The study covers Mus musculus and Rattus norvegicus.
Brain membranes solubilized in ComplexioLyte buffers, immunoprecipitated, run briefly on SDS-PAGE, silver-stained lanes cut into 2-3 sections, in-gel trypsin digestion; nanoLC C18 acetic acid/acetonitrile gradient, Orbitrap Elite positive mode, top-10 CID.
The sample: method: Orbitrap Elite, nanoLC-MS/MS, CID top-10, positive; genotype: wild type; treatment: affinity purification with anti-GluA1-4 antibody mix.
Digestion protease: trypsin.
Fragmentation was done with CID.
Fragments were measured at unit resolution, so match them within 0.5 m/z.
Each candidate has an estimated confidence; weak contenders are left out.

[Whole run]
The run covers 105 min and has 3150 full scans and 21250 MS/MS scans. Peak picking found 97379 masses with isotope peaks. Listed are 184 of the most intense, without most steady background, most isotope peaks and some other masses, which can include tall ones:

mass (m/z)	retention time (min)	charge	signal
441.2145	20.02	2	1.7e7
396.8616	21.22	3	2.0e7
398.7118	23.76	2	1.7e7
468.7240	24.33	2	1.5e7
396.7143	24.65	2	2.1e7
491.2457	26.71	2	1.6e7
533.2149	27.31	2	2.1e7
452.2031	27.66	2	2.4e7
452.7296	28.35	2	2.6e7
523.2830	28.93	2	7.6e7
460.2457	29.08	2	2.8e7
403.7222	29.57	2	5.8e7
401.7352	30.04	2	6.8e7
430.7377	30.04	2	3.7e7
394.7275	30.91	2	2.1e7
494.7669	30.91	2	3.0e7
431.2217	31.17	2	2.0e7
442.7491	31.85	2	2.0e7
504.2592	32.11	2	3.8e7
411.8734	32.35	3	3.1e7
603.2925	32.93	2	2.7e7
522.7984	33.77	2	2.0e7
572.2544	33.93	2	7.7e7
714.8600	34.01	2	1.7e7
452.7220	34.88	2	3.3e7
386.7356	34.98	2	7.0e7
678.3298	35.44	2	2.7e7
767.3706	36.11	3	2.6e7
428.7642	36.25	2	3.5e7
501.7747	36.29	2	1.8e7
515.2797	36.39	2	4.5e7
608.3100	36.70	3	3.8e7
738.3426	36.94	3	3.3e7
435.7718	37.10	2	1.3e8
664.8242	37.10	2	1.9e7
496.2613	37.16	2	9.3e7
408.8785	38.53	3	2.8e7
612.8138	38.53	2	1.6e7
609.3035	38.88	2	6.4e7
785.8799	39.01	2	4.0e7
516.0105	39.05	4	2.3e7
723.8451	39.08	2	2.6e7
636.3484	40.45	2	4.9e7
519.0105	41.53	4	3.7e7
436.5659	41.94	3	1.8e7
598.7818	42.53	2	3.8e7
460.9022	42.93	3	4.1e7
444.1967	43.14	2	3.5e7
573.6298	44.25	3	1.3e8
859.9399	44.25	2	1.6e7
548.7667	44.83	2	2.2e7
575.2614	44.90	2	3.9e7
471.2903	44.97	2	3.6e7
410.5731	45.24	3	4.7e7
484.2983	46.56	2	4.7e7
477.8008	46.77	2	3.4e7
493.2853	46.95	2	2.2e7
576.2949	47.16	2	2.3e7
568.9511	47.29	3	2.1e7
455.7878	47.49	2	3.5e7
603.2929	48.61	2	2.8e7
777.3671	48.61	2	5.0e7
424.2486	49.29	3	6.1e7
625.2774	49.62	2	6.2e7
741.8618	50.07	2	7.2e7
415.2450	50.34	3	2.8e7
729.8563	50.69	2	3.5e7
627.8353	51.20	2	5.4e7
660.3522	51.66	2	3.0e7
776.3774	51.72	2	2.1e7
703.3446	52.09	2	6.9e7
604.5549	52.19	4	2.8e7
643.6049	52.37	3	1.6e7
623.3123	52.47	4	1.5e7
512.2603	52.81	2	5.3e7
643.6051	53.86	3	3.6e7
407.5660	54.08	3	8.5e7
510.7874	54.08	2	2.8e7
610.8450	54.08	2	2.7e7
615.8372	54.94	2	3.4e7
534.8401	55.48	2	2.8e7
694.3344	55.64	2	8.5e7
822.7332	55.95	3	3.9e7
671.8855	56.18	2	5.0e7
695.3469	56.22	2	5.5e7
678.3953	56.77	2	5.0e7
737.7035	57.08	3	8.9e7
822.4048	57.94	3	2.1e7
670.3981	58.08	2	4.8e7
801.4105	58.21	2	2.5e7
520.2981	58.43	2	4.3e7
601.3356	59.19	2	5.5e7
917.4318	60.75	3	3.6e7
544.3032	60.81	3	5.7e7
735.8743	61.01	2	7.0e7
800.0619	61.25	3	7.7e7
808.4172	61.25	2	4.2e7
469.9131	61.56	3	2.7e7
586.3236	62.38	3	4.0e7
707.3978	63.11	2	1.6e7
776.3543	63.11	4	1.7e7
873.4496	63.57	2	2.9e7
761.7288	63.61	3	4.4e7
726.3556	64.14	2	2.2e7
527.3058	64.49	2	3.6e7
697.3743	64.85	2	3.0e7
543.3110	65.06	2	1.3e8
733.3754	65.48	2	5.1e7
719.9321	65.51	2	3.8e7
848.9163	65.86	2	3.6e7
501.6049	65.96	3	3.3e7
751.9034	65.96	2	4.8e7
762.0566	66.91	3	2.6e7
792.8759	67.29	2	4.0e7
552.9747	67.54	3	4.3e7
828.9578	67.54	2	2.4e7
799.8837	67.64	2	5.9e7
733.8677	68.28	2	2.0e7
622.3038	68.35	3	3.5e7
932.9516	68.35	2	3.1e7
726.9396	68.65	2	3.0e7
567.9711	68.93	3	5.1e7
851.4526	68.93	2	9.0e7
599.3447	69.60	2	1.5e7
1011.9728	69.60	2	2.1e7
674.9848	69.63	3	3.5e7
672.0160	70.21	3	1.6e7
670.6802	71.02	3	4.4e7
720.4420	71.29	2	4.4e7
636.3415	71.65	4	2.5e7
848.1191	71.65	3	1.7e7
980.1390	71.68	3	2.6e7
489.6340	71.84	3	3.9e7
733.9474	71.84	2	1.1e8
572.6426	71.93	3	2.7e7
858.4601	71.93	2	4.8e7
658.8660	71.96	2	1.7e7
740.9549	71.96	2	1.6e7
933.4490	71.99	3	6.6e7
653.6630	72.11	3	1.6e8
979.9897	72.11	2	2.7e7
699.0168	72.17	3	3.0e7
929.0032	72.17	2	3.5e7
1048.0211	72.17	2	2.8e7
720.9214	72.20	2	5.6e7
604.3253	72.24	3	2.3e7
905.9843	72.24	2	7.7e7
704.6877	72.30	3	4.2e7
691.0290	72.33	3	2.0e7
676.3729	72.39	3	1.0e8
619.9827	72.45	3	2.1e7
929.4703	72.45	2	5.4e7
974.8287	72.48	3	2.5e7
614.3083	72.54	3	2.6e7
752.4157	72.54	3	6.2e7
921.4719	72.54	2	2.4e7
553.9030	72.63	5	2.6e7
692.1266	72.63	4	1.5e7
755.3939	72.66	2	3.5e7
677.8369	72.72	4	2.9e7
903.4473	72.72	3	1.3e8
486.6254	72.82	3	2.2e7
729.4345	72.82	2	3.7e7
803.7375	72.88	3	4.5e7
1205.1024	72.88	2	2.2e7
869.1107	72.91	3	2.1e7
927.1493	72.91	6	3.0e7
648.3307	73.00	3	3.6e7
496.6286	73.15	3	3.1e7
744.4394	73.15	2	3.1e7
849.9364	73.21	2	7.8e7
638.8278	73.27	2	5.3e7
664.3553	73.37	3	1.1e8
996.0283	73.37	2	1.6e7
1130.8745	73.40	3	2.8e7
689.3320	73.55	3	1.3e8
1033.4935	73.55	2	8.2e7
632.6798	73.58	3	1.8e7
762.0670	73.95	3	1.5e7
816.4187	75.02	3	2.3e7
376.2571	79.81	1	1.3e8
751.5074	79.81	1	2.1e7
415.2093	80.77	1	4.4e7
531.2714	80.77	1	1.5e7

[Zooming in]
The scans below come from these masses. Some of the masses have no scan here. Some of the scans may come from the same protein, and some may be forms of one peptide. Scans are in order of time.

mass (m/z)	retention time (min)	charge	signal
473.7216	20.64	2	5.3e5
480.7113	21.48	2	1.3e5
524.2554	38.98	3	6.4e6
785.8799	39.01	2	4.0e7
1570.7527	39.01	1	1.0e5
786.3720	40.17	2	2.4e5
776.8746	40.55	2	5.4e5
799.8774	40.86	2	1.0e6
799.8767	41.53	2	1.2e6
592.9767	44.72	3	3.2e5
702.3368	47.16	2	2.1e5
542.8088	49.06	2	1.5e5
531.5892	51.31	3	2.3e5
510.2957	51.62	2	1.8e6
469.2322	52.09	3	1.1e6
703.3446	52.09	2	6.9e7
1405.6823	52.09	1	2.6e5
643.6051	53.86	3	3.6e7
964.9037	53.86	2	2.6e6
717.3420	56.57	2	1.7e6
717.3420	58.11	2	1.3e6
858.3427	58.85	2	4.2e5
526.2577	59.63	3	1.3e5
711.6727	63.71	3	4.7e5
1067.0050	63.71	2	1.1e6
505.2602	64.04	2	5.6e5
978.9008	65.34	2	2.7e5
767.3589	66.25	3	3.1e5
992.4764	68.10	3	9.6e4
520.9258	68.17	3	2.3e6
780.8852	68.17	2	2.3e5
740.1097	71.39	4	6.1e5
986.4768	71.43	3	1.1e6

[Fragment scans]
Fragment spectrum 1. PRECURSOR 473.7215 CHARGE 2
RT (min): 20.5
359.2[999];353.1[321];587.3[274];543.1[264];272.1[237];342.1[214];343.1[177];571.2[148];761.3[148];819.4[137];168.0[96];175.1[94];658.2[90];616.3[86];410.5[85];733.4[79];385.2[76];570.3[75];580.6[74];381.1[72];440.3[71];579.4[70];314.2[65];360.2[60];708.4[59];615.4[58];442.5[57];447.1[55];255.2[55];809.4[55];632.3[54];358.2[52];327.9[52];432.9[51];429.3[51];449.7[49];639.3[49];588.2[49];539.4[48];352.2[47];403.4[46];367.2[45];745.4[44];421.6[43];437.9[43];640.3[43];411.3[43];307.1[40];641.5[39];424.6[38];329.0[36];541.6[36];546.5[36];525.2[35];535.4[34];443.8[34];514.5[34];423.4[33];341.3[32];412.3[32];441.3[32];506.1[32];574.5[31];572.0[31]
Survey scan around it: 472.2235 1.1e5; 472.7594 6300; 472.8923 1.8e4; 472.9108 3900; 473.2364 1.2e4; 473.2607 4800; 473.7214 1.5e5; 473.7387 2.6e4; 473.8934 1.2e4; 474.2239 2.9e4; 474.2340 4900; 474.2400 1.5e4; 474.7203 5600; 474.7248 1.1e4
Sequence: QGC[+71.0371]DISPR (75%)
From: Glutamate receptor 2 (Gria2, P23819) (or a close relative), if the peptide is right
Annotation: [(168.0, "b2-H2O"), (175.1, "y1"), (272.1, "y2"), (342.1, "b3-H2O or y3-NH3"), (359.2, "y3"), (571.2, "b5-NH3"), (587.3, "y5"), (658.2, "b6-NH3"), (761.3, "y6")]

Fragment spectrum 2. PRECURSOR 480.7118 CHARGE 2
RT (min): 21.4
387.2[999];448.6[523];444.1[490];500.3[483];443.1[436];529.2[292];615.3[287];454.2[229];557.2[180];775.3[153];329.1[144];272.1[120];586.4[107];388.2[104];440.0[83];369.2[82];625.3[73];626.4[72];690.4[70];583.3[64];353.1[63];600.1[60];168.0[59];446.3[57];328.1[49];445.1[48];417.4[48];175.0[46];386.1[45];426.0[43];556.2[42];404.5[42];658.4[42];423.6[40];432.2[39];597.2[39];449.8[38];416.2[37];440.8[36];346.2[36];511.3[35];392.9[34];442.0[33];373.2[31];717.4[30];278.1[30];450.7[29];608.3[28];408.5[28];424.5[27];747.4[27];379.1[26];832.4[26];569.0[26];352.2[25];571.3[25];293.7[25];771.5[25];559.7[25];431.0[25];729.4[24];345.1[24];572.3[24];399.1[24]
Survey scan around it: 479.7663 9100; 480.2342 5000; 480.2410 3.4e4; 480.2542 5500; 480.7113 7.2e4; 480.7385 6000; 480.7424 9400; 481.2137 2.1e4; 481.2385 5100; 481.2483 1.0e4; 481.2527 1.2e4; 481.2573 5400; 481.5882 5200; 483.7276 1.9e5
Sequence: QGC[+57.0215]DIS[+27.9949]PR (90%)
From: Glutamate receptor 2 (Gria2, P23819) (or a close relative)
Annotation: [(168.0, "b2-H2O"), (175.0, "y1"), (272.1, "y2"), (328.1, "b3-H2O"), (329.1, "b3-NH3"), (346.2, "b3"), (369.2, "y3-H2O"), (387.2, "y3"), (443.1, "b4-H2O"), (444.1, "b4-NH3"), (445.1, "b4-NH3 M+1"), (500.3, "y4"), (556.2, "b5-H2O"), (557.2, "b5-NH3"), (615.3, "y5"), (775.3, "y6"), (832.4, "y7")]

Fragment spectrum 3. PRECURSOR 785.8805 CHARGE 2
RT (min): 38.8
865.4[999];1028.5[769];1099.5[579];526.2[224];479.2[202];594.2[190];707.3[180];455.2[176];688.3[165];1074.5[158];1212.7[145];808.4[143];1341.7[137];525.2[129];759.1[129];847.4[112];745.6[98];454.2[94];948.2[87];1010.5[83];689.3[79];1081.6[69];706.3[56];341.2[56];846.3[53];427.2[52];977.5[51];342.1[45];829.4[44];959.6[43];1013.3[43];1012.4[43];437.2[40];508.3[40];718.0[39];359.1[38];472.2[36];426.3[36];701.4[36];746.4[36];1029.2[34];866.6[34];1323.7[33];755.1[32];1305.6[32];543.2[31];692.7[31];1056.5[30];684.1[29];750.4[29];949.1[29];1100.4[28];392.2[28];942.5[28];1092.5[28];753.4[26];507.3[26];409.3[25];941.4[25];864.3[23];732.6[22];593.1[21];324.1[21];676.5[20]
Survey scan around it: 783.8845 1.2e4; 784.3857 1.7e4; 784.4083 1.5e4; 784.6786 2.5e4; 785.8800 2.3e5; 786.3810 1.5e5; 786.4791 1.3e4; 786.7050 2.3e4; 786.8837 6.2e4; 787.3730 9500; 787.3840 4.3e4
Sequence: QTEIAYGTLDSGSTK (99%)
From: Glutamate receptor 2 (Gria2, P23819) (or a close relative)
Annotation: [(341.2, "b3-H2O"), (359.1, "b3"), (392.2, "y4"), (454.2, "b4-H2O"), (455.2, "b4-NH3"), (472.2, "b4"), (479.2, "y5"), (525.2, "b5-H2O"), (526.2, "b5-NH3"), (543.2, "b5"), (594.2, "y6"), (688.3, "b6-H2O"), (706.3, "b6"), (707.3, "y7"), (808.4, "y8"), (846.3, "b8-H2O"), (847.4, "y9-H2O or b8-NH3"), (864.3, "b8"), (865.4, "y9"), (866.6, "y9 M+1"), (959.6, "b9-H2O"), (977.5, "b9"), (1010.5, "y10-H2O"), (1028.5, "y10"), (1074.5, "b10-H2O"), (1092.5, "b10"), (1099.5, "y11"), (1100.4, "y11 M+1"), (1212.7, "y12"), (1305.6, "b13-H2O"), (1341.7, "y13")]

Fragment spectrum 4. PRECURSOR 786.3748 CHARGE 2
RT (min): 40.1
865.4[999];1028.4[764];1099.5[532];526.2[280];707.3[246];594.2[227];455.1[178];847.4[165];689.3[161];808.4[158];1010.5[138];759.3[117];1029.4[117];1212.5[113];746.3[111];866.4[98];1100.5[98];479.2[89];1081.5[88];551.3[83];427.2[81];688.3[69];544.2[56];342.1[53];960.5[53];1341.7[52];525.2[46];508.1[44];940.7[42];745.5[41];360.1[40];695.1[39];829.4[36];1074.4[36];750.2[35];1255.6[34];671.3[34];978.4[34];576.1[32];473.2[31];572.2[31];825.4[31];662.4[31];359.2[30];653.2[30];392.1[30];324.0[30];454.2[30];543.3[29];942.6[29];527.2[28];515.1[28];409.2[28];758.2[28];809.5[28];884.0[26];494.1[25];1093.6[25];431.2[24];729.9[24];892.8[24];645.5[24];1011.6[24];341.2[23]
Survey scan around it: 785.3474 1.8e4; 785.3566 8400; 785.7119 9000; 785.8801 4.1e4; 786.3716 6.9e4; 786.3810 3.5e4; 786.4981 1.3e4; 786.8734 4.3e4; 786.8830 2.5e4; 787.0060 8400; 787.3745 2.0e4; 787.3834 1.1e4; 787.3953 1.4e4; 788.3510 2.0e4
Relative to scan 3, the neutral mass is about 0.99 Da heavier. Shared peaks include that scan's y5, y6, y8, y9, y10, y11, y12 and y13.
Sequence: Q[+0.9840]TEIAYGTLDSGSTK (75%) / QTEIAYGTLDSGSTK via the M+1 peak (20%)
Either deamidation, or the instrument picked a heavier isotope.
From: Glutamate receptor 2 (Gria2, P23819) (or a close relative)
Annotation (first sequence): [(342.1, "b3-H2O"), (360.1, "b3"), (392.1, "y4"), (455.1, "b4-H2O"), (473.2, "b4"), (479.2, "y5"), (526.2, "b5-H2O"), (544.2, "b5"), (576.1, "y6-H2O"), (594.2, "y6"), (671.3, "y13++"), (689.3, "b6-H2O or y7-H2O"), (707.3, "b6 or y7"), (746.3, "b7-H2O"), (808.4, "y8"), (809.5, "y8 M+1"), (847.4, "b8-H2O or y9-H2O"), (865.4, "y9"), (866.4, "y9 M+1"), (960.5, "b9-H2O"), (978.4, "b9"), (1010.5, "y10-H2O"), (1011.6, "y10-H2O M+1"), (1028.4, "y10"), (1029.4, "y10 M+1"), (1081.5, "y11-H2O"), (1093.6, "b10"), (1099.5, "y11"), (1100.5, "y11 M+1"), (1212.5, "y12"), (1341.7, "y13")]

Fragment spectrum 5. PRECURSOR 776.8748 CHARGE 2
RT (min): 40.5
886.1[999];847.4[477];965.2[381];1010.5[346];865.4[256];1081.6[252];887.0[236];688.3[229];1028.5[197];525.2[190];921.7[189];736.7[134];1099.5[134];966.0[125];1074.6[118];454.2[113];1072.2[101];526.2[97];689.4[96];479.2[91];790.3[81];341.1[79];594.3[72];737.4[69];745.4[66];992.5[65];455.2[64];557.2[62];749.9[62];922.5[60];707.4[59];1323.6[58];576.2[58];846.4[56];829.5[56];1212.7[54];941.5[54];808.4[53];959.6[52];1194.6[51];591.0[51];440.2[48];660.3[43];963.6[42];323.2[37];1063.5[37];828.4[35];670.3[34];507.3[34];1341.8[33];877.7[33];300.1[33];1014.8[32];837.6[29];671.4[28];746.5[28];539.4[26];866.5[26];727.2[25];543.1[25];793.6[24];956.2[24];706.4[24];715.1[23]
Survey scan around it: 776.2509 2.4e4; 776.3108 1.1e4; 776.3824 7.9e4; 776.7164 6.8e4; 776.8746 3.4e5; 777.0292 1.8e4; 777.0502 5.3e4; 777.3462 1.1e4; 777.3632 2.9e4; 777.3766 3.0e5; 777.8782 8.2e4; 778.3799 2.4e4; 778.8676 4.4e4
Sequence: QTEIAYGT[-18.0106]LDSGSTK (30%) / QTE[-18.0106]IAYGTLDSGSTK (30%) / QT[-18.0106]EIAYGTLDSGSTK (15%)
Positional isomers that this scan does not fully resolve.
From: Glutamate receptor 2 (Gria2, P23819) (or a close relative), if the peptide is right
Annotation (first sequence): [(341.1, "b3-H2O"), (454.2, "b4-H2O"), (479.2, "y5"), (525.2, "b5-H2O"), (576.2, "y6-H2O"), (594.3, "y6"), (688.3, "b6-H2O"), (689.4, "b6-H2O M+1"), (706.4, "b6"), (707.4, "y7"), (745.4, "b7-H2O"), (790.3, "y8"), (828.4, "b8-H2O"), (846.4, "b8"), (847.4, "y9"), (941.5, "b9-H2O"), (959.6, "b9"), (992.5, "y10-H2O"), (1010.5, "y10"), (1063.5, "y11-H2O"), (1074.6, "b10"), (1081.6, "y11"), (1194.6, "y12"), (1323.6, "y13")]

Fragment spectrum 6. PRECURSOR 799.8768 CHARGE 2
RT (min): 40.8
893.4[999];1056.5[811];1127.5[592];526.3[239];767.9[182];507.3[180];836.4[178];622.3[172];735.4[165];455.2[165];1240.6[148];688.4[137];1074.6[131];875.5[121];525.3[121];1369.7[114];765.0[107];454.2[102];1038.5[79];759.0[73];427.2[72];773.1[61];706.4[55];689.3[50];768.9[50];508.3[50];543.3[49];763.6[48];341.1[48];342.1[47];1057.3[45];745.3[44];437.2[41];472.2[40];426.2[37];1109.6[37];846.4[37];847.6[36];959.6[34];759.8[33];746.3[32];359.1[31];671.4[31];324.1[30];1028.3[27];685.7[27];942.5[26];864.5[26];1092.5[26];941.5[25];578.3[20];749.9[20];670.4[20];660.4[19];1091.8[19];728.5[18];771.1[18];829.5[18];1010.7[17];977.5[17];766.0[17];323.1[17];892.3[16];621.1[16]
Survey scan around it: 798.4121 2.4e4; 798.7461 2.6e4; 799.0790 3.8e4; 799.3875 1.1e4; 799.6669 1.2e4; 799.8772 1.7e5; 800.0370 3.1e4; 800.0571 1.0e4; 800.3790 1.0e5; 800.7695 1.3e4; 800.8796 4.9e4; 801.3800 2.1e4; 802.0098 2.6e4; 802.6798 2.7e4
Sequence: QTEIAYGTLDS[+27.9949]GSTK (35%) / QTEIAYGTLDSGS[+27.9949]TK (35%) / QTEIAYGTLDSGST[+27.9949]K (15%)
Positional isomers that this scan does not fully resolve.
From: Glutamate receptor 2 (Gria2, P23819) (or a close relative)
Annotation (first sequence): [(341.1, "b3-H2O"), (359.1, "b3"), (454.2, "b4-H2O"), (455.2, "b4-NH3"), (472.2, "b4"), (507.3, "y5"), (508.3, "y5 M+1"), (525.3, "b5-H2O"), (526.3, "b5-NH3"), (543.3, "b5"), (622.3, "y6"), (688.4, "b6-H2O"), (706.4, "b6"), (735.4, "y7"), (745.3, "b7-H2O"), (836.4, "y8"), (846.4, "b8-H2O"), (864.5, "b8"), (875.5, "y9-H2O"), (893.4, "y9"), (959.6, "b9-H2O"), (977.5, "b9"), (1038.5, "y10-H2O"), (1056.5, "y10"), (1057.3, "y10 M+1"), (1074.6, "b10-H2O"), (1092.5, "b10"), (1109.6, "y11-H2O"), (1127.5, "y11"), (1240.6, "y12"), (1369.7, "y13")]

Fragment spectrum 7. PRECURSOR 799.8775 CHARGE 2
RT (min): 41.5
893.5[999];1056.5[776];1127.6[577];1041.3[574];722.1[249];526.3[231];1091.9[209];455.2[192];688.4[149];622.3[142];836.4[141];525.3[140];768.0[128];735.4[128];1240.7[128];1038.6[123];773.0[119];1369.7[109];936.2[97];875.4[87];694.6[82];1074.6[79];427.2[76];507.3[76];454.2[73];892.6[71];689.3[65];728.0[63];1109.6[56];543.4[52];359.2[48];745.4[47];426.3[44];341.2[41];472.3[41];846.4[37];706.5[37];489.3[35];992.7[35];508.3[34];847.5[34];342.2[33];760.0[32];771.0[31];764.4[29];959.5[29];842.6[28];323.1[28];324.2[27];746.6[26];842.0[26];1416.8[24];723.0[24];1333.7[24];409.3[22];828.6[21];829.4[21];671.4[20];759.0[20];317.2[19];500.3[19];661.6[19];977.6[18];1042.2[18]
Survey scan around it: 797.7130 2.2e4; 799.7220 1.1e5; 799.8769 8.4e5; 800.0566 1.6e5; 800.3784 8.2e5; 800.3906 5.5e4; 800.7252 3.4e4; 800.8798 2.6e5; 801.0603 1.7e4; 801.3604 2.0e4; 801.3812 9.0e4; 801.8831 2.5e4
Against scan 3, the neutral mass is about 27.99 Da heavier. Shared peaks include scan 3's b3, b4, b5, b6 and b9. Shifted by that mass: scan 3's y5 to 507.3, y6 to 622.3, y7 to 735.4, y8 to 836.4, y9 to 893.5.
Sequence: QTEIAYGTLDS[+27.9949]GSTK (55%) / QTEIAYGTLDSGS[+27.9949]TK (25%) / QTEIAYGTLDSGST[+27.9949]K (5%)
Positional isomers that this scan does not fully resolve.
From: Glutamate receptor 2 (Gria2, P23819) (or a close relative)
Annotation (first sequence): [(317.2, "y3-H2O"), (341.2, "b3-H2O"), (359.2, "b3"), (454.2, "b4-H2O"), (455.2, "b4-NH3"), (472.3, "b4"), (489.3, "y5-H2O"), (507.3, "y5"), (508.3, "y5 M+1"), (525.3, "b5-H2O"), (526.3, "b5-NH3"), (543.4, "b5"), (622.3, "y6"), (688.4, "b6-H2O"), (706.5, "b6"), (735.4, "y7"), (745.4, "b7-H2O"), (746.6, "b7-H2O M+1"), (836.4, "y8"), (846.4, "b8-H2O"), (875.4, "y9-H2O"), (893.5, "y9"), (959.5, "b9-H2O"), (977.6, "b9"), (1038.6, "y10-H2O"), (1056.5, "y10"), (1074.6, "b10-H2O"), (1109.6, "y11-H2O"), (1127.6, "y11"), (1240.7, "y12"), (1333.7, "b13-H2O"), (1369.7, "y13")]

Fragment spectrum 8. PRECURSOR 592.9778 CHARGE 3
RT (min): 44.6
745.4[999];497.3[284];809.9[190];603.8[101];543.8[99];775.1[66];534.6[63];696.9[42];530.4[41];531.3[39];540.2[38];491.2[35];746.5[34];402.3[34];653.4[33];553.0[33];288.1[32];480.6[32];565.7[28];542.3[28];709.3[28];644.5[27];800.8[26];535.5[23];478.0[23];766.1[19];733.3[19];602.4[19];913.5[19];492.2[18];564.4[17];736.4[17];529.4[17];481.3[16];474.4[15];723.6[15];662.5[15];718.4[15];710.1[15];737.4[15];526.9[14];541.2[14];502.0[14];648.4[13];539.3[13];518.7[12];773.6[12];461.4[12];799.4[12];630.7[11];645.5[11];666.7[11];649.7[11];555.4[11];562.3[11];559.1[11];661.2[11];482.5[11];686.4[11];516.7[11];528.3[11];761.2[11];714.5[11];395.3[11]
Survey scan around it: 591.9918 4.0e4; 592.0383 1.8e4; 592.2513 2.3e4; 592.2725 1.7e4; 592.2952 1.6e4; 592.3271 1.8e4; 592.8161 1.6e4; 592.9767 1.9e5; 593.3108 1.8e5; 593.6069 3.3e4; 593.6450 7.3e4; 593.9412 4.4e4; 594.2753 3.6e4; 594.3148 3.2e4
Sequence: SAEPSVFVRTTAEGVAR (99%)
From: Glutamate receptor 2 (Gria2, P23819)
Annotation: [(288.1, "b3"), (402.3, "y4"), (497.3, "y14+++"), (530.4, "y10++"), (603.8, "y11++"), (644.5, "y12-H2O++"), (653.4, "y12++"), (696.9, "y13++"), (745.4, "y14++"), (809.9, "y15++")]

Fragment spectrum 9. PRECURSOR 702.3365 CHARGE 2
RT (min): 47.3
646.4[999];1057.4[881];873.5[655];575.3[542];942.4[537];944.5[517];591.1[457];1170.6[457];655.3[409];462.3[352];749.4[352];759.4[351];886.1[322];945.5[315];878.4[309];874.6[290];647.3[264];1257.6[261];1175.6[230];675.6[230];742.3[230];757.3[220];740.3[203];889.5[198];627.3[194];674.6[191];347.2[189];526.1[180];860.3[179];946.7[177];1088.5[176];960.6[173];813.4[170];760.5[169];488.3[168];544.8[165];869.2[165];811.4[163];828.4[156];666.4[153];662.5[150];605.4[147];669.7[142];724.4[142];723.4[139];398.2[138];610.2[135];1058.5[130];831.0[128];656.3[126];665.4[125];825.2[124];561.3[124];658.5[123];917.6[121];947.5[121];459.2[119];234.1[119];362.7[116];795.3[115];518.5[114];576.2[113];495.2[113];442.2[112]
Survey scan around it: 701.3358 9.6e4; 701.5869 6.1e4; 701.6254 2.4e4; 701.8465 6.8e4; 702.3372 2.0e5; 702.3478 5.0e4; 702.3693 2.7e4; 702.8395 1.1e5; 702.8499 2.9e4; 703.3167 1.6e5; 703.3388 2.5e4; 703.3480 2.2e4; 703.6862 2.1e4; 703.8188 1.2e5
Sequence: M[+15.9949]VS[-18.0106]PIESAEDLSK (75%)
From: Glutamate receptor 2 (Gria2, P23819), if the peptide is right
Annotation: [(234.1, "y2"), (347.2, "y3"), (462.3, "y4"), (544.8, "y10++"), (591.1, "y5"), (627.3, "a6"), (655.3, "b6"), (656.3, "b6 M+1"), (724.4, "b7-H2O"), (742.3, "b7"), (749.4, "y7"), (795.3, "b8-H2O"), (813.4, "b8"), (878.4, "y8"), (942.4, "b9"), (1057.4, "b10"), (1058.5, "b10 M+1"), (1088.5, "y10"), (1170.6, "b11"), (1257.6, "b12")]

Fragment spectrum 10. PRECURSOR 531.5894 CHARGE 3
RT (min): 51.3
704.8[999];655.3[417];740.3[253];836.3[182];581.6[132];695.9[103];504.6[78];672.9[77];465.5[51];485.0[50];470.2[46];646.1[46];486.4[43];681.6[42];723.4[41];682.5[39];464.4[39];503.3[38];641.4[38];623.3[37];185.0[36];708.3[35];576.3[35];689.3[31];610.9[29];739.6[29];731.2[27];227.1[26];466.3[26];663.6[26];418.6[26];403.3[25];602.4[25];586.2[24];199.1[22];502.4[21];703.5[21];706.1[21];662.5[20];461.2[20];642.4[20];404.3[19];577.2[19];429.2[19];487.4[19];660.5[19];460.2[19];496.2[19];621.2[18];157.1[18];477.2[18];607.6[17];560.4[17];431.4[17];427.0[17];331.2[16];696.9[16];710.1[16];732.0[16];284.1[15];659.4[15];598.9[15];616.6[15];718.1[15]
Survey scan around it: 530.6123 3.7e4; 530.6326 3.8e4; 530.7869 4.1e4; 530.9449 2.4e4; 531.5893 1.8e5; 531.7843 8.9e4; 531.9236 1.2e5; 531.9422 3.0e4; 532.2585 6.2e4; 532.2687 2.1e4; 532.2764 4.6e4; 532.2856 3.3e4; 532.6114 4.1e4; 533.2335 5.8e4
Sequence: IAVFDKM[+15.9949]WTYM[+15.9949]R (98%)
From: Glutamate receptor 2 (Gria2, P23819)
Annotation: [(185.0, "b2"), (581.6, "y8++"), (586.2, "y4"), (655.3, "y9++"), (695.9, "y10-H2O++"), (704.8, "y10++"), (740.3, "y11++")]

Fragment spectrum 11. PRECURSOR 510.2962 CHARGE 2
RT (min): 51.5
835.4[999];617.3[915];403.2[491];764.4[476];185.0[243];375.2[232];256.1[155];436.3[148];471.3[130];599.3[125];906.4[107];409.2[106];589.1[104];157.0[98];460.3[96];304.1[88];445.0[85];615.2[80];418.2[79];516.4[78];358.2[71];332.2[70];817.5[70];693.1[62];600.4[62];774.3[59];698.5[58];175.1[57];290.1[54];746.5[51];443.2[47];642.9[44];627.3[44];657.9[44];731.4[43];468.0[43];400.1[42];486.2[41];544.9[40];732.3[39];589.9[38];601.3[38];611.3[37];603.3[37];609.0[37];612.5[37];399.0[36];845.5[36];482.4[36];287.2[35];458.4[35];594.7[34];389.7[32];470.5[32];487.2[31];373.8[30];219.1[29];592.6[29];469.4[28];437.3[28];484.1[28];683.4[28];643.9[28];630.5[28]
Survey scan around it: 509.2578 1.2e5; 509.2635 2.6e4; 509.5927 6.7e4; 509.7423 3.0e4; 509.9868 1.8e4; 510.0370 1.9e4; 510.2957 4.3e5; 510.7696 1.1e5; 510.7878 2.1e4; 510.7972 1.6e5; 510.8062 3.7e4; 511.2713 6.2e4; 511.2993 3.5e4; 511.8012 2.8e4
Sequence: LAAFLTVER (99%)
From: Glutamate receptor 2 (Gria2, P23819) (or a close relative)
Annotation: [(157.0, "y1-H2O or a2"), (175.1, "y1"), (185.0, "b2"), (256.1, "b3"), (304.1, "y2"), (375.2, "a4"), (403.2, "y3 or b4"), (409.2, "y7-H2O++"), (486.2, "y4-H2O"), (516.4, "b5"), (599.3, "b6-H2O or y5-H2O"), (617.3, "y5"), (764.4, "y6"), (835.4, "y7"), (845.5, "b8"), (906.4, "y8")]

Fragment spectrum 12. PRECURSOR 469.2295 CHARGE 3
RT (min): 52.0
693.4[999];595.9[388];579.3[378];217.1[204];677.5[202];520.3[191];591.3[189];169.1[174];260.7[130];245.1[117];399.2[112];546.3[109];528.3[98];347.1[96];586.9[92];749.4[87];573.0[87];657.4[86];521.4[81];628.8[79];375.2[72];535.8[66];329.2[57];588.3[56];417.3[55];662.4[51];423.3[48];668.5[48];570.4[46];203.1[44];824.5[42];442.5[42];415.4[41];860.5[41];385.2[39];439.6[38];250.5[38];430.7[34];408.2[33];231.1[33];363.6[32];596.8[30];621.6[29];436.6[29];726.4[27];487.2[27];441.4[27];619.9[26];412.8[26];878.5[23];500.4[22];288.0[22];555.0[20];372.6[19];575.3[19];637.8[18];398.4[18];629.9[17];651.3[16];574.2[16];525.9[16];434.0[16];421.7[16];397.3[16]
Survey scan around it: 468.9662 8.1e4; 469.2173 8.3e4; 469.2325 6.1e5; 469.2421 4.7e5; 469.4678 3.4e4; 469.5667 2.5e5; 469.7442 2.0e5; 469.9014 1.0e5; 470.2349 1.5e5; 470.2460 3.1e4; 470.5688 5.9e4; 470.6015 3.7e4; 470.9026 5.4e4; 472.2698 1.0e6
Sequence: MVSPIESAEDLSK (90%)
From: Glutamate receptor 2 (Gria2, P23819)
Annotation: [(203.1, "a2"), (217.1, "y2-NH3"), (231.1, "b2"), (347.1, "y3"), (375.2, "y7++"), (399.2, "b8-H2O++"), (408.2, "b8++"), (528.3, "b5"), (579.3, "y11-H2O++"), (586.9, "b11++"), (588.3, "y11++"), (591.3, "y5"), (657.4, "b6"), (662.4, "y6"), (726.4, "b7-H2O"), (749.4, "y7"), (878.5, "y8")]

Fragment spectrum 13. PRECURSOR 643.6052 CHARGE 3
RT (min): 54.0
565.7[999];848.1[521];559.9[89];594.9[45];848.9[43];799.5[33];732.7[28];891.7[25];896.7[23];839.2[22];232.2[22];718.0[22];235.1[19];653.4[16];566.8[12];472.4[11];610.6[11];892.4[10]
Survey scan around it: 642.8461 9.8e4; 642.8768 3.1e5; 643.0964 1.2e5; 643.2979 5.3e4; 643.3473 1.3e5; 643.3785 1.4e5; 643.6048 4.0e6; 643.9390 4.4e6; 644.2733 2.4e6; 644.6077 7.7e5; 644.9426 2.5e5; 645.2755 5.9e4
Sequence: FSPYEWHTEEFEDGR (99%)
From: Glutamate receptor 2 (Gria2, P23819)
Annotation: [(232.2, "y2"), (235.1, "b2"), (565.7, "y13+++"), (594.9, "y14+++"), (718.0, "y11++"), (799.5, "y12++"), (848.1, "y13++"), (891.7, "y14++")]

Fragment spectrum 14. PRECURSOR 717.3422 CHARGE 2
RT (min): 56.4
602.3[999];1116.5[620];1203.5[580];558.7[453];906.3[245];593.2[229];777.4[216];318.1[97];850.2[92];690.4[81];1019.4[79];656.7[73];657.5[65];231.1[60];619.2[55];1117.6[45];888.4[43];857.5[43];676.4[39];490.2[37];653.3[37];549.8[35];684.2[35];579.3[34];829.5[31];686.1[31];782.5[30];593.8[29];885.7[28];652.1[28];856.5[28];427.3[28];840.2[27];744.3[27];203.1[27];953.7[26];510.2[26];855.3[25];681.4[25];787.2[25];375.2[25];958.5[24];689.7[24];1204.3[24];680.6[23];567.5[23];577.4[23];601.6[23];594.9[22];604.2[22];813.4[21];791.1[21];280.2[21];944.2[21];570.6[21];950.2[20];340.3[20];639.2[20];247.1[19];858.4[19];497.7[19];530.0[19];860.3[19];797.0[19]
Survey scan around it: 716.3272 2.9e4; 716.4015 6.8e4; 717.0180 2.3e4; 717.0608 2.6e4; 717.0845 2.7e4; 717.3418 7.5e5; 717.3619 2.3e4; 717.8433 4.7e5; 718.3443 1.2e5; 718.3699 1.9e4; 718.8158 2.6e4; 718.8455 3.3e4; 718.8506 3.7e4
Compared with scan 12, the neutral mass is about 28.00 Da heavier. Recurring here: that scan's b2. Shifted by that mass: that scan's y3 to 375.2, y5 to 619.2, y6 to 690.4, y7 to 777.4, y8 to 906.3.
Sequence: MVSPIESAEDLS[+27.9949]K (90%)
From: Glutamate receptor 2 (Gria2, P23819)
Annotation: [(203.1, "a2"), (231.1, "b2"), (318.1, "b3"), (375.2, "y3"), (490.2, "y4"), (558.7, "y10++"), (593.2, "y11-H2O++"), (602.3, "y11++ or y5-NH3"), (619.2, "y5"), (639.2, "b6-H2O"), (690.4, "y6"), (744.3, "b7"), (777.4, "y7"), (888.4, "y8-H2O"), (906.3, "y8"), (1019.4, "y9"), (1116.5, "y10"), (1117.6, "y10 M+1"), (1203.5, "y11")]

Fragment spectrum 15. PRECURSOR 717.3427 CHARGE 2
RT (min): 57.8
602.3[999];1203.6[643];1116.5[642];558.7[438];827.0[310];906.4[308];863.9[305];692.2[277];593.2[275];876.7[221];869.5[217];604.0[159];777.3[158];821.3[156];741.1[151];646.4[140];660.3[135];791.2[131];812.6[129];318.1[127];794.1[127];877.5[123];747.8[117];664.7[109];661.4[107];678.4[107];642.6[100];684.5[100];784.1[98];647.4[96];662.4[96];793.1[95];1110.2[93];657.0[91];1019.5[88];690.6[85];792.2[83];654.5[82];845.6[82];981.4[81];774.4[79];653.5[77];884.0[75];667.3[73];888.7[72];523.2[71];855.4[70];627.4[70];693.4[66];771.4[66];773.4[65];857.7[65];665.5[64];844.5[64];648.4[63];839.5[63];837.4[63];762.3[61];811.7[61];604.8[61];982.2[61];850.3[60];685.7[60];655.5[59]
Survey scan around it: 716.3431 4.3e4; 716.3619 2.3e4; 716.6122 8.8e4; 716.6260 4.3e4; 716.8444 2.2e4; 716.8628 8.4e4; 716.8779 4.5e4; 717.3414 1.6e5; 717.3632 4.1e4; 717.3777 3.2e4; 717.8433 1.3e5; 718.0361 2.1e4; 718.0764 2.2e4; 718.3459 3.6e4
Same precursor as scan 14. A modification may sit on another residue here, which would move the fragments between the two sites. Recurring here: scan 14's b3, y7, y8, y9, y10, y10++ and y11.
Sequence: MVSPIES[+27.9949]AEDLSK (70%) / MVSPIESAEDLS[+27.9949]K (20%)
Positional isomers that this scan does not fully resolve.
From: Glutamate receptor 2 (Gria2, P23819)
Annotation (first sequence): [(318.1, "b3"), (558.7, "y10++"), (602.3, "y11++"), (662.4, "y6"), (777.3, "y7"), (906.4, "y8"), (1019.5, "y9"), (1116.5, "y10"), (1203.6, "y11")]

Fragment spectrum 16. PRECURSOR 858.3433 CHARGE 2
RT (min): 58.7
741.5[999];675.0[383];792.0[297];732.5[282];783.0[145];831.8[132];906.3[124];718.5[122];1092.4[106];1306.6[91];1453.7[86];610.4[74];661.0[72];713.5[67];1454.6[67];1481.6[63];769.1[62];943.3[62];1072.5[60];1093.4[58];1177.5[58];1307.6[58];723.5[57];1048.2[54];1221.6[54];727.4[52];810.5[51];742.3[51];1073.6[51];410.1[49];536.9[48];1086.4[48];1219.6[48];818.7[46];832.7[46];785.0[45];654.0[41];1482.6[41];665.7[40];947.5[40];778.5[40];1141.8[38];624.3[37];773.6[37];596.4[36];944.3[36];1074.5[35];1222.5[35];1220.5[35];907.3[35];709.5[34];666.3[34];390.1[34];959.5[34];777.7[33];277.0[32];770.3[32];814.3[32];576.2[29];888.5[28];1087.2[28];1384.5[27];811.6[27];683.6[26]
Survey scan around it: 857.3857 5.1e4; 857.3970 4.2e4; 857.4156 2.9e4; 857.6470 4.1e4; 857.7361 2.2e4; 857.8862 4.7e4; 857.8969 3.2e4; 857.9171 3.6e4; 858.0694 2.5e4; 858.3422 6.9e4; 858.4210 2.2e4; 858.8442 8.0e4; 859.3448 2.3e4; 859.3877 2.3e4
Sequence: FSPYEWHTEEFED (99%)
From: Glutamate receptor 2 (Gria2, P23819)
Annotation: [(410.1, "y3"), (596.4, "a5"), (624.3, "b5"), (718.5, "b11-H2O++"), (732.5, "y11-H2O++"), (741.5, "y11++"), (783.0, "b12-H2O++"), (785.0, "y12++"), (792.0, "b12++"), (810.5, "b6"), (811.6, "b6 M+1"), (888.5, "y7-H2O"), (906.3, "y7"), (907.3, "y7 M+1"), (947.5, "b7"), (1092.4, "y8"), (1093.4, "y8 M+1"), (1177.5, "b9"), (1221.6, "y9"), (1222.5, "y9 M+1"), (1306.6, "b10"), (1307.6, "b10 M+1"), (1384.5, "y10"), (1453.7, "b11"), (1454.6, "b11 M+1"), (1481.6, "y11"), (1482.6, "y11 M+1")]

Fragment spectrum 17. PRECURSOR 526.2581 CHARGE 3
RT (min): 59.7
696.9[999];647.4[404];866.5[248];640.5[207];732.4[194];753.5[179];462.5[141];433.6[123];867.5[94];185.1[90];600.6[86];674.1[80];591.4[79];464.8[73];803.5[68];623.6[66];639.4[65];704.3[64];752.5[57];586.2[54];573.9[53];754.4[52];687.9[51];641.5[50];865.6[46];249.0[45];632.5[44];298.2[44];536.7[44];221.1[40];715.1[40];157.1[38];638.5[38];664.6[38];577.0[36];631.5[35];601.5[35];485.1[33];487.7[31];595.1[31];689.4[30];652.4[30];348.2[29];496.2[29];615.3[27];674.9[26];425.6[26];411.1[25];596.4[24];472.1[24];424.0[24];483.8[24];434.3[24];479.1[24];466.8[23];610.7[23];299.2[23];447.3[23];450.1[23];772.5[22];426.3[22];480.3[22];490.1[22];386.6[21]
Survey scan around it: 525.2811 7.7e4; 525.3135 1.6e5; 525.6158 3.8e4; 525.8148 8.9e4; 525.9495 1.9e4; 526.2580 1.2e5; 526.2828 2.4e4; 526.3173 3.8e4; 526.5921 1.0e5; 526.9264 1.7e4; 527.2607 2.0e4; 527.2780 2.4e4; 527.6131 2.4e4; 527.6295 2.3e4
Compared with scan 10, the neutral mass is about 15.99 Da lighter. Shared peaks include scan 10's b2 and y4. Shifted by that mass, divided by the ion's charge: that scan's y9++ to 647.4, y10++ to 696.9, y11++ to 732.4.
Sequence: IAVFDKMWTYM[+15.9949]R (99%)
From: Glutamate receptor 2 (Gria2, P23819)
Annotation: [(185.1, "b2"), (485.1, "y3"), (586.2, "y4"), (647.4, "y9++"), (696.9, "y10++"), (732.4, "y11++")]

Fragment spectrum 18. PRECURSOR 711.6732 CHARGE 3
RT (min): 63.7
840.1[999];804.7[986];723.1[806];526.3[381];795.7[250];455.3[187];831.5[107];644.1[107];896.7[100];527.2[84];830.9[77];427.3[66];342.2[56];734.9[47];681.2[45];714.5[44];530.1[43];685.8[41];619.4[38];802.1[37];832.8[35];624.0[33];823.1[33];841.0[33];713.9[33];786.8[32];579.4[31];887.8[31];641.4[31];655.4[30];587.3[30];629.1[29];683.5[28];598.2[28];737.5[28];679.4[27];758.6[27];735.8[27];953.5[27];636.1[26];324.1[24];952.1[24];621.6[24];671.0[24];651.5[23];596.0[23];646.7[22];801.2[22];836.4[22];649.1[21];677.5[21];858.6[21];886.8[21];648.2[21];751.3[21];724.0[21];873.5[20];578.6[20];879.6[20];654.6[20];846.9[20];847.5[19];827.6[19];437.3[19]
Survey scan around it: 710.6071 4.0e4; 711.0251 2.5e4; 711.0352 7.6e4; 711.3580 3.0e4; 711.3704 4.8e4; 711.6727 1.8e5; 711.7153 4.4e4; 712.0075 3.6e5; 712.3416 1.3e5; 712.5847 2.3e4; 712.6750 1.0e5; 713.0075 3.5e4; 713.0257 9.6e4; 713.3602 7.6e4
Sequence: [-17.0265]-QTEIAYGTLDSGSTKEFFR (99%)
From: Glutamate receptor 2 (Gria2, P23819) (or a close relative)
Annotation: [(342.2, "b3"), (455.3, "b4"), (526.3, "b5"), (527.2, "b5 M+1"), (644.1, "y11++"), (723.1, "y13++"), (795.7, "y14-H2O++"), (804.7, "y14++"), (827.6, "y6"), (840.1, "y15++"), (847.5, "b8"), (896.7, "y16++")]

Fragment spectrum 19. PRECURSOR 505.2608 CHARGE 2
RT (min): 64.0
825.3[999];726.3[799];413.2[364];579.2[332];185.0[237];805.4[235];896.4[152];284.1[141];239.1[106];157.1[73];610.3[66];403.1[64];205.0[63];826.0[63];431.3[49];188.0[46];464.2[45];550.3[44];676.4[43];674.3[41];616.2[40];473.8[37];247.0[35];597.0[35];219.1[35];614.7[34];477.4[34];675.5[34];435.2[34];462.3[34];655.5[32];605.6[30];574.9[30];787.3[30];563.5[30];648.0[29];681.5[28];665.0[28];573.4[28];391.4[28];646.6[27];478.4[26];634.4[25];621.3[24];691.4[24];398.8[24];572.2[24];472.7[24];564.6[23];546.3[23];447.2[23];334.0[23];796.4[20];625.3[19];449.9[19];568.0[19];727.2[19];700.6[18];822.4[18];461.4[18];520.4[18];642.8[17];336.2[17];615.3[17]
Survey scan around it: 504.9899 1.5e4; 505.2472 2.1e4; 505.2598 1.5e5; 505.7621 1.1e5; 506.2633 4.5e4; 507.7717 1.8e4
Sequence: IAVFDKMW (99%)
From: Glutamate receptor 2 (Gria2, P23819)
Annotation: [(157.1, "a2"), (185.0, "b2"), (205.0, "y1"), (284.1, "b3"), (413.2, "y6++"), (431.3, "b4"), (447.2, "y3-NH3"), (464.2, "y3"), (546.3, "b5"), (579.2, "y4"), (674.3, "b6"), (726.3, "y5"), (727.2, "y5 M+1"), (787.3, "b7-H2O"), (805.4, "b7"), (825.3, "y6"), (896.4, "y7")]

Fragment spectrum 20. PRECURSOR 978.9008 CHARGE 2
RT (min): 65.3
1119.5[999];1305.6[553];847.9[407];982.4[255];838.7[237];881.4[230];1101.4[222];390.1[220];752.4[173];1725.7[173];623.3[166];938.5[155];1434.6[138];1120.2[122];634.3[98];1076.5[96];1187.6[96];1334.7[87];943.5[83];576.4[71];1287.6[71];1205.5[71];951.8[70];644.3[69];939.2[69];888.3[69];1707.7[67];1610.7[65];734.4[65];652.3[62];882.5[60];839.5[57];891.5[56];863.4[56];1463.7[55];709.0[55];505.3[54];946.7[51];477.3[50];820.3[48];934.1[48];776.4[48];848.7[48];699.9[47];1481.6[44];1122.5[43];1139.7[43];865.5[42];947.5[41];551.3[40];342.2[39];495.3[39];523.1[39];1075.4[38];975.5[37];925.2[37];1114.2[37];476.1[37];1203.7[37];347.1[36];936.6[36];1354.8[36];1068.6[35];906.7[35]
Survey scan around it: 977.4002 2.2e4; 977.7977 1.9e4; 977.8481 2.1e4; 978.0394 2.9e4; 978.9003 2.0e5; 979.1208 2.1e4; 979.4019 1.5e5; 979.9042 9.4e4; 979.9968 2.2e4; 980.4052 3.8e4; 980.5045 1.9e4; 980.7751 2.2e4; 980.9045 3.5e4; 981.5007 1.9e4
Sequence: [+27.9949]-FSPYEWHTEEFEDGR (55%) / FS[+27.9949]PYEWHTEEFEDGR (25%)
Positional isomers that this scan does not fully resolve.
From: Glutamate receptor 2 (Gria2, P23819), if the peptide is right
Annotation (first sequence): [(342.2, "b3-H2O"), (347.1, "y3"), (495.3, "a4"), (505.3, "b4-H2O"), (623.3, "y5"), (634.3, "b5-H2O"), (644.3, "y10-H2O++"), (652.3, "b5"), (734.4, "y6-H2O"), (752.4, "y6"), (820.3, "b6-H2O"), (847.9, "y13++"), (863.4, "y7-H2O"), (881.4, "y7"), (882.5, "y7 M+1"), (891.5, "y14++"), (975.5, "b7"), (982.4, "y8"), (1076.5, "b8"), (1101.4, "y9-H2O"), (1119.5, "y9"), (1187.6, "b9-H2O"), (1205.5, "b9"), (1287.6, "y10-H2O"), (1305.6, "y10"), (1334.7, "b10"), (1434.6, "y11"), (1463.7, "b11-H2O"), (1481.6, "b11"), (1610.7, "b12"), (1707.7, "b13-H2O"), (1725.7, "b13")]

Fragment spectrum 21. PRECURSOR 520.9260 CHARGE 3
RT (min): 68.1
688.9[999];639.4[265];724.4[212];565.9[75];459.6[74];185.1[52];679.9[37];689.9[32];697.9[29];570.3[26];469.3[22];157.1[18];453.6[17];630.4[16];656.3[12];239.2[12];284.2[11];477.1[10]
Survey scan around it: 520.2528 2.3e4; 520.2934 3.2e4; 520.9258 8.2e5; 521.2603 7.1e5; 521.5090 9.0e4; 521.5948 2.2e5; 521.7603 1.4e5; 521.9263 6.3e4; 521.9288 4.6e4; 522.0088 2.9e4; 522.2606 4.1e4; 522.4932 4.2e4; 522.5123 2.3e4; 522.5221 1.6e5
Against scan 17, the neutral mass is about 16.00 Da lighter. Shared peaks include that scan's b2. Moved by the same mass, divided by the ion's charge: scan 17's y3 to 469.3, y4 to 570.3, y9++ to 639.4, y10++ to 688.9, y11++ to 724.4.
Sequence: IAVFDKMWTYMR (99%)
From: Glutamate receptor 2 (Gria2, P23819)
Annotation: [(185.1, "b2"), (284.2, "b3"), (459.6, "y10+++"), (469.3, "y3"), (565.9, "y8++"), (570.3, "y4"), (639.4, "y9++"), (679.9, "y10-H2O++"), (688.9, "y10++"), (724.4, "y11++")]

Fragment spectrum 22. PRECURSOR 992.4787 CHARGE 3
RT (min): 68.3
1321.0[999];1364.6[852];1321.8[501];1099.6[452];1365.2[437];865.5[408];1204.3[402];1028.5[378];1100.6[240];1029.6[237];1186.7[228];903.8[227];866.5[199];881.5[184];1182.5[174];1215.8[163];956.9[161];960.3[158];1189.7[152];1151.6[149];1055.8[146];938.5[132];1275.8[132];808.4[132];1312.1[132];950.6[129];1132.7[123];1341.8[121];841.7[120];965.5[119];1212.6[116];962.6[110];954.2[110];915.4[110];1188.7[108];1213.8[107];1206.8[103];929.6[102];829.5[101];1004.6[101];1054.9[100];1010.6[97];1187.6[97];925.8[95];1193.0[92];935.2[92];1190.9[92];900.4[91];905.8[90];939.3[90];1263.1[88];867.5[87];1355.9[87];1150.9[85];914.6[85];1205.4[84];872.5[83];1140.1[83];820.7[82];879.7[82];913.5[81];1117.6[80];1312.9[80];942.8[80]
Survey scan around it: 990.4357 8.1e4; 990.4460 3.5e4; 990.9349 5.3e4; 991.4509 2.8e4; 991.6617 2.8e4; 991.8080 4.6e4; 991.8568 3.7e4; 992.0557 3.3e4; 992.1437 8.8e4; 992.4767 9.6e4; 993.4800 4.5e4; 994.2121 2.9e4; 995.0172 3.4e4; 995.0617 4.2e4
Sequence: M[+15.9949]VSPIESAEDLSKQTEIAYGTLDSGSTK via the M+2 peak (85%) / M[+15.9949]VSPIESAEDLSKQ[+0.9840]TEIAYGTLDSGSTK via the M+1 peak (15%)
Either deamidation, or the instrument picked a heavier isotope.
From: Glutamate receptor 2 (Gria2, P23819)
Annotation (first sequence): [(808.4, "y8"), (865.5, "y9"), (866.5, "y9 M+1"), (881.5, "b16++"), (1028.5, "y10"), (1029.6, "y10 M+1"), (1099.6, "y11"), (1100.6, "y11 M+1"), (1188.7, "b11"), (1212.6, "y12"), (1213.8, "y12 M+1"), (1215.8, "y23++"), (1321.0, "y25++"), (1341.8, "y13"), (1364.6, "y26++")]

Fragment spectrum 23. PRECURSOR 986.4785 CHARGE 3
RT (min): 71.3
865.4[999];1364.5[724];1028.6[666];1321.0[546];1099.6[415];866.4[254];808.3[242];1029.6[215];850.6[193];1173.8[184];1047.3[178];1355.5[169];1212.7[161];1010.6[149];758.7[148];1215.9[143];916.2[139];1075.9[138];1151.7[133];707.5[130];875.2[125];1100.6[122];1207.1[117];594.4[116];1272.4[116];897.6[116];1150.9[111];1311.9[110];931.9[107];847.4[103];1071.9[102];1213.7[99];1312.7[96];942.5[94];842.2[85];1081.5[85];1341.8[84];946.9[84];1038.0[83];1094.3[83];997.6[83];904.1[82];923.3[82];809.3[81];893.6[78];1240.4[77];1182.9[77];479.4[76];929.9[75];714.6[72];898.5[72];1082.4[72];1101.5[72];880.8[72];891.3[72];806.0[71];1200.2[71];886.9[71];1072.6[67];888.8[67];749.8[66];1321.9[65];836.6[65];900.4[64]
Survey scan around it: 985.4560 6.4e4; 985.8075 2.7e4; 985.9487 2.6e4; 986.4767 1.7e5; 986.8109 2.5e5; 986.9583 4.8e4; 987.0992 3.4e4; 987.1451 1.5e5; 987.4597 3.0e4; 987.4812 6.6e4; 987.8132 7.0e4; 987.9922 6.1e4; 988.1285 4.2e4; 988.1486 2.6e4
Relative to scan 3, the neutral mass is about 1386.67 Da heavier. Recurring here: scan 3's y5, y6, y7, y9, y10, y11, y12 and y13.
Sequence: MVSPIESAEDLSKQTEIAYGTLDSGSTK (99%)
From: Glutamate receptor 2 (Gria2, P23819)
Annotation: [(479.4, "y5"), (594.4, "y6"), (707.5, "y7"), (758.7, "b14++"), (865.4, "y9"), (866.4, "y9 M+1"), (880.8, "y25+++"), (893.6, "y17++"), (929.9, "b17++"), (1010.6, "y10-H2O"), (1028.6, "y10"), (1029.6, "y10 M+1"), (1047.3, "b19++"), (1075.9, "b20++"), (1099.6, "y11"), (1100.6, "y11 M+1"), (1173.8, "b22-H2O++"), (1182.9, "b22++"), (1212.7, "y12"), (1213.7, "y12 M+1"), (1215.9, "y23++"), (1240.4, "b23++"), (1272.4, "y24++"), (1321.0, "y25++"), (1341.8, "y13"), (1364.5, "y26++")]

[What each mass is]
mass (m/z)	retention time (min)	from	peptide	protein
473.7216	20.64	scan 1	QGC[+71.0371]DISPR (uncertain)	Gria2 (or a close relative), if the peptide is right
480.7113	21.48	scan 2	QGC[+57.0215]DIS[+27.9949]PR	Gria2 (or a close relative)
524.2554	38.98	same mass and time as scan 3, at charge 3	QTEIAYGTLDSGSTK	Gria2 (or a close relative)
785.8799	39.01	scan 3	QTEIAYGTLDSGSTK	Gria2 (or a close relative)
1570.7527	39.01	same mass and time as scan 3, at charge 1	QTEIAYGTLDSGSTK	Gria2 (or a close relative)
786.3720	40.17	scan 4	Q[+0.9840]TEIAYGTLDSGSTK (uncertain)	Gria2 (or a close relative)
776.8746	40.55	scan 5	QTEIAYGT[-18.0106]LDSGSTK (only a guess)	Gria2 (or a close relative), if the peptide is right
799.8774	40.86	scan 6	QTEIAYGTLDS[+27.9949]GSTK (site uncertain)	Gria2 (or a close relative)
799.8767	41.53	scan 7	QTEIAYGTLDS[+27.9949]GSTK (site uncertain)	Gria2 (or a close relative)
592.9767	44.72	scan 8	SAEPSVFVRTTAEGVAR	Gria2
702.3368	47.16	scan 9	M[+15.9949]VS[-18.0106]PIESAEDLSK (uncertain)	Gria2, if the peptide is right
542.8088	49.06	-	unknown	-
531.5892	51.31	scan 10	IAVFDKM[+15.9949]WTYM[+15.9949]R	Gria2
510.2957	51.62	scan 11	LAAFLTVER	Gria2 (or a close relative)
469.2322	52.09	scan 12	MVSPIESAEDLSK	Gria2
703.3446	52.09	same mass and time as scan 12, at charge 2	MVSPIESAEDLSK	Gria2
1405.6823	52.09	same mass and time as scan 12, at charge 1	MVSPIESAEDLSK	Gria2
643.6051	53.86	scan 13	FSPYEWHTEEFEDGR	Gria2
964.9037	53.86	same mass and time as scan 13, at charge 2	FSPYEWHTEEFEDGR	Gria2
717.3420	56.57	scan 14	MVSPIESAEDLS[+27.9949]K	Gria2
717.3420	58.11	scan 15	MVSPIES[+27.9949]AEDLSK (site uncertain)	Gria2
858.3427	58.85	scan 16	FSPYEWHTEEFED	Gria2
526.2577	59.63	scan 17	IAVFDKMWTYM[+15.9949]R	Gria2
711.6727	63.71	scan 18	[-17.0265]-QTEIAYGTLDSGSTKEFFR	Gria2 (or a close relative)
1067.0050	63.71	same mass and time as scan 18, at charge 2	[-17.0265]-QTEIAYGTLDSGSTKEFFR	Gria2 (or a close relative)
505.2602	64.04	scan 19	IAVFDKMW	Gria2
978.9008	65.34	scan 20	[+27.9949]-FSPYEWHTEEFEDGR (uncertain)	Gria2, if the peptide is right
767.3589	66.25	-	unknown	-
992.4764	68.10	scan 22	M[+15.9949]VSPIESAEDLSKQTEIAYGTLDSGSTK via the M+2 peak	Gria2
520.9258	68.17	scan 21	IAVFDKMWTYMR	Gria2
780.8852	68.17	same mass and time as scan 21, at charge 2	IAVFDKMWTYMR	Gria2
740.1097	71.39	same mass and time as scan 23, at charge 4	MVSPIESAEDLSKQTEIAYGTLDSGSTK	Gria2
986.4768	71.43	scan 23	MVSPIESAEDLSKQTEIAYGTLDSGSTK	Gria2

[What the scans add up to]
- Scans 2, 3, 4, 6, 7, 8, 10, 11, 12, 13, 14, 15, 16, 17, 18, 19, 21, 22 and 23: 11 peptides of Glutamate receptor 2 (Gria2, P23819). These scans cover residues 567-581, 608-615, 641-681 and 685-713 of its 883 residues. 4 of the peptides could also come from a close relative. Scans 1, 5, 9 and 20 may belong here too.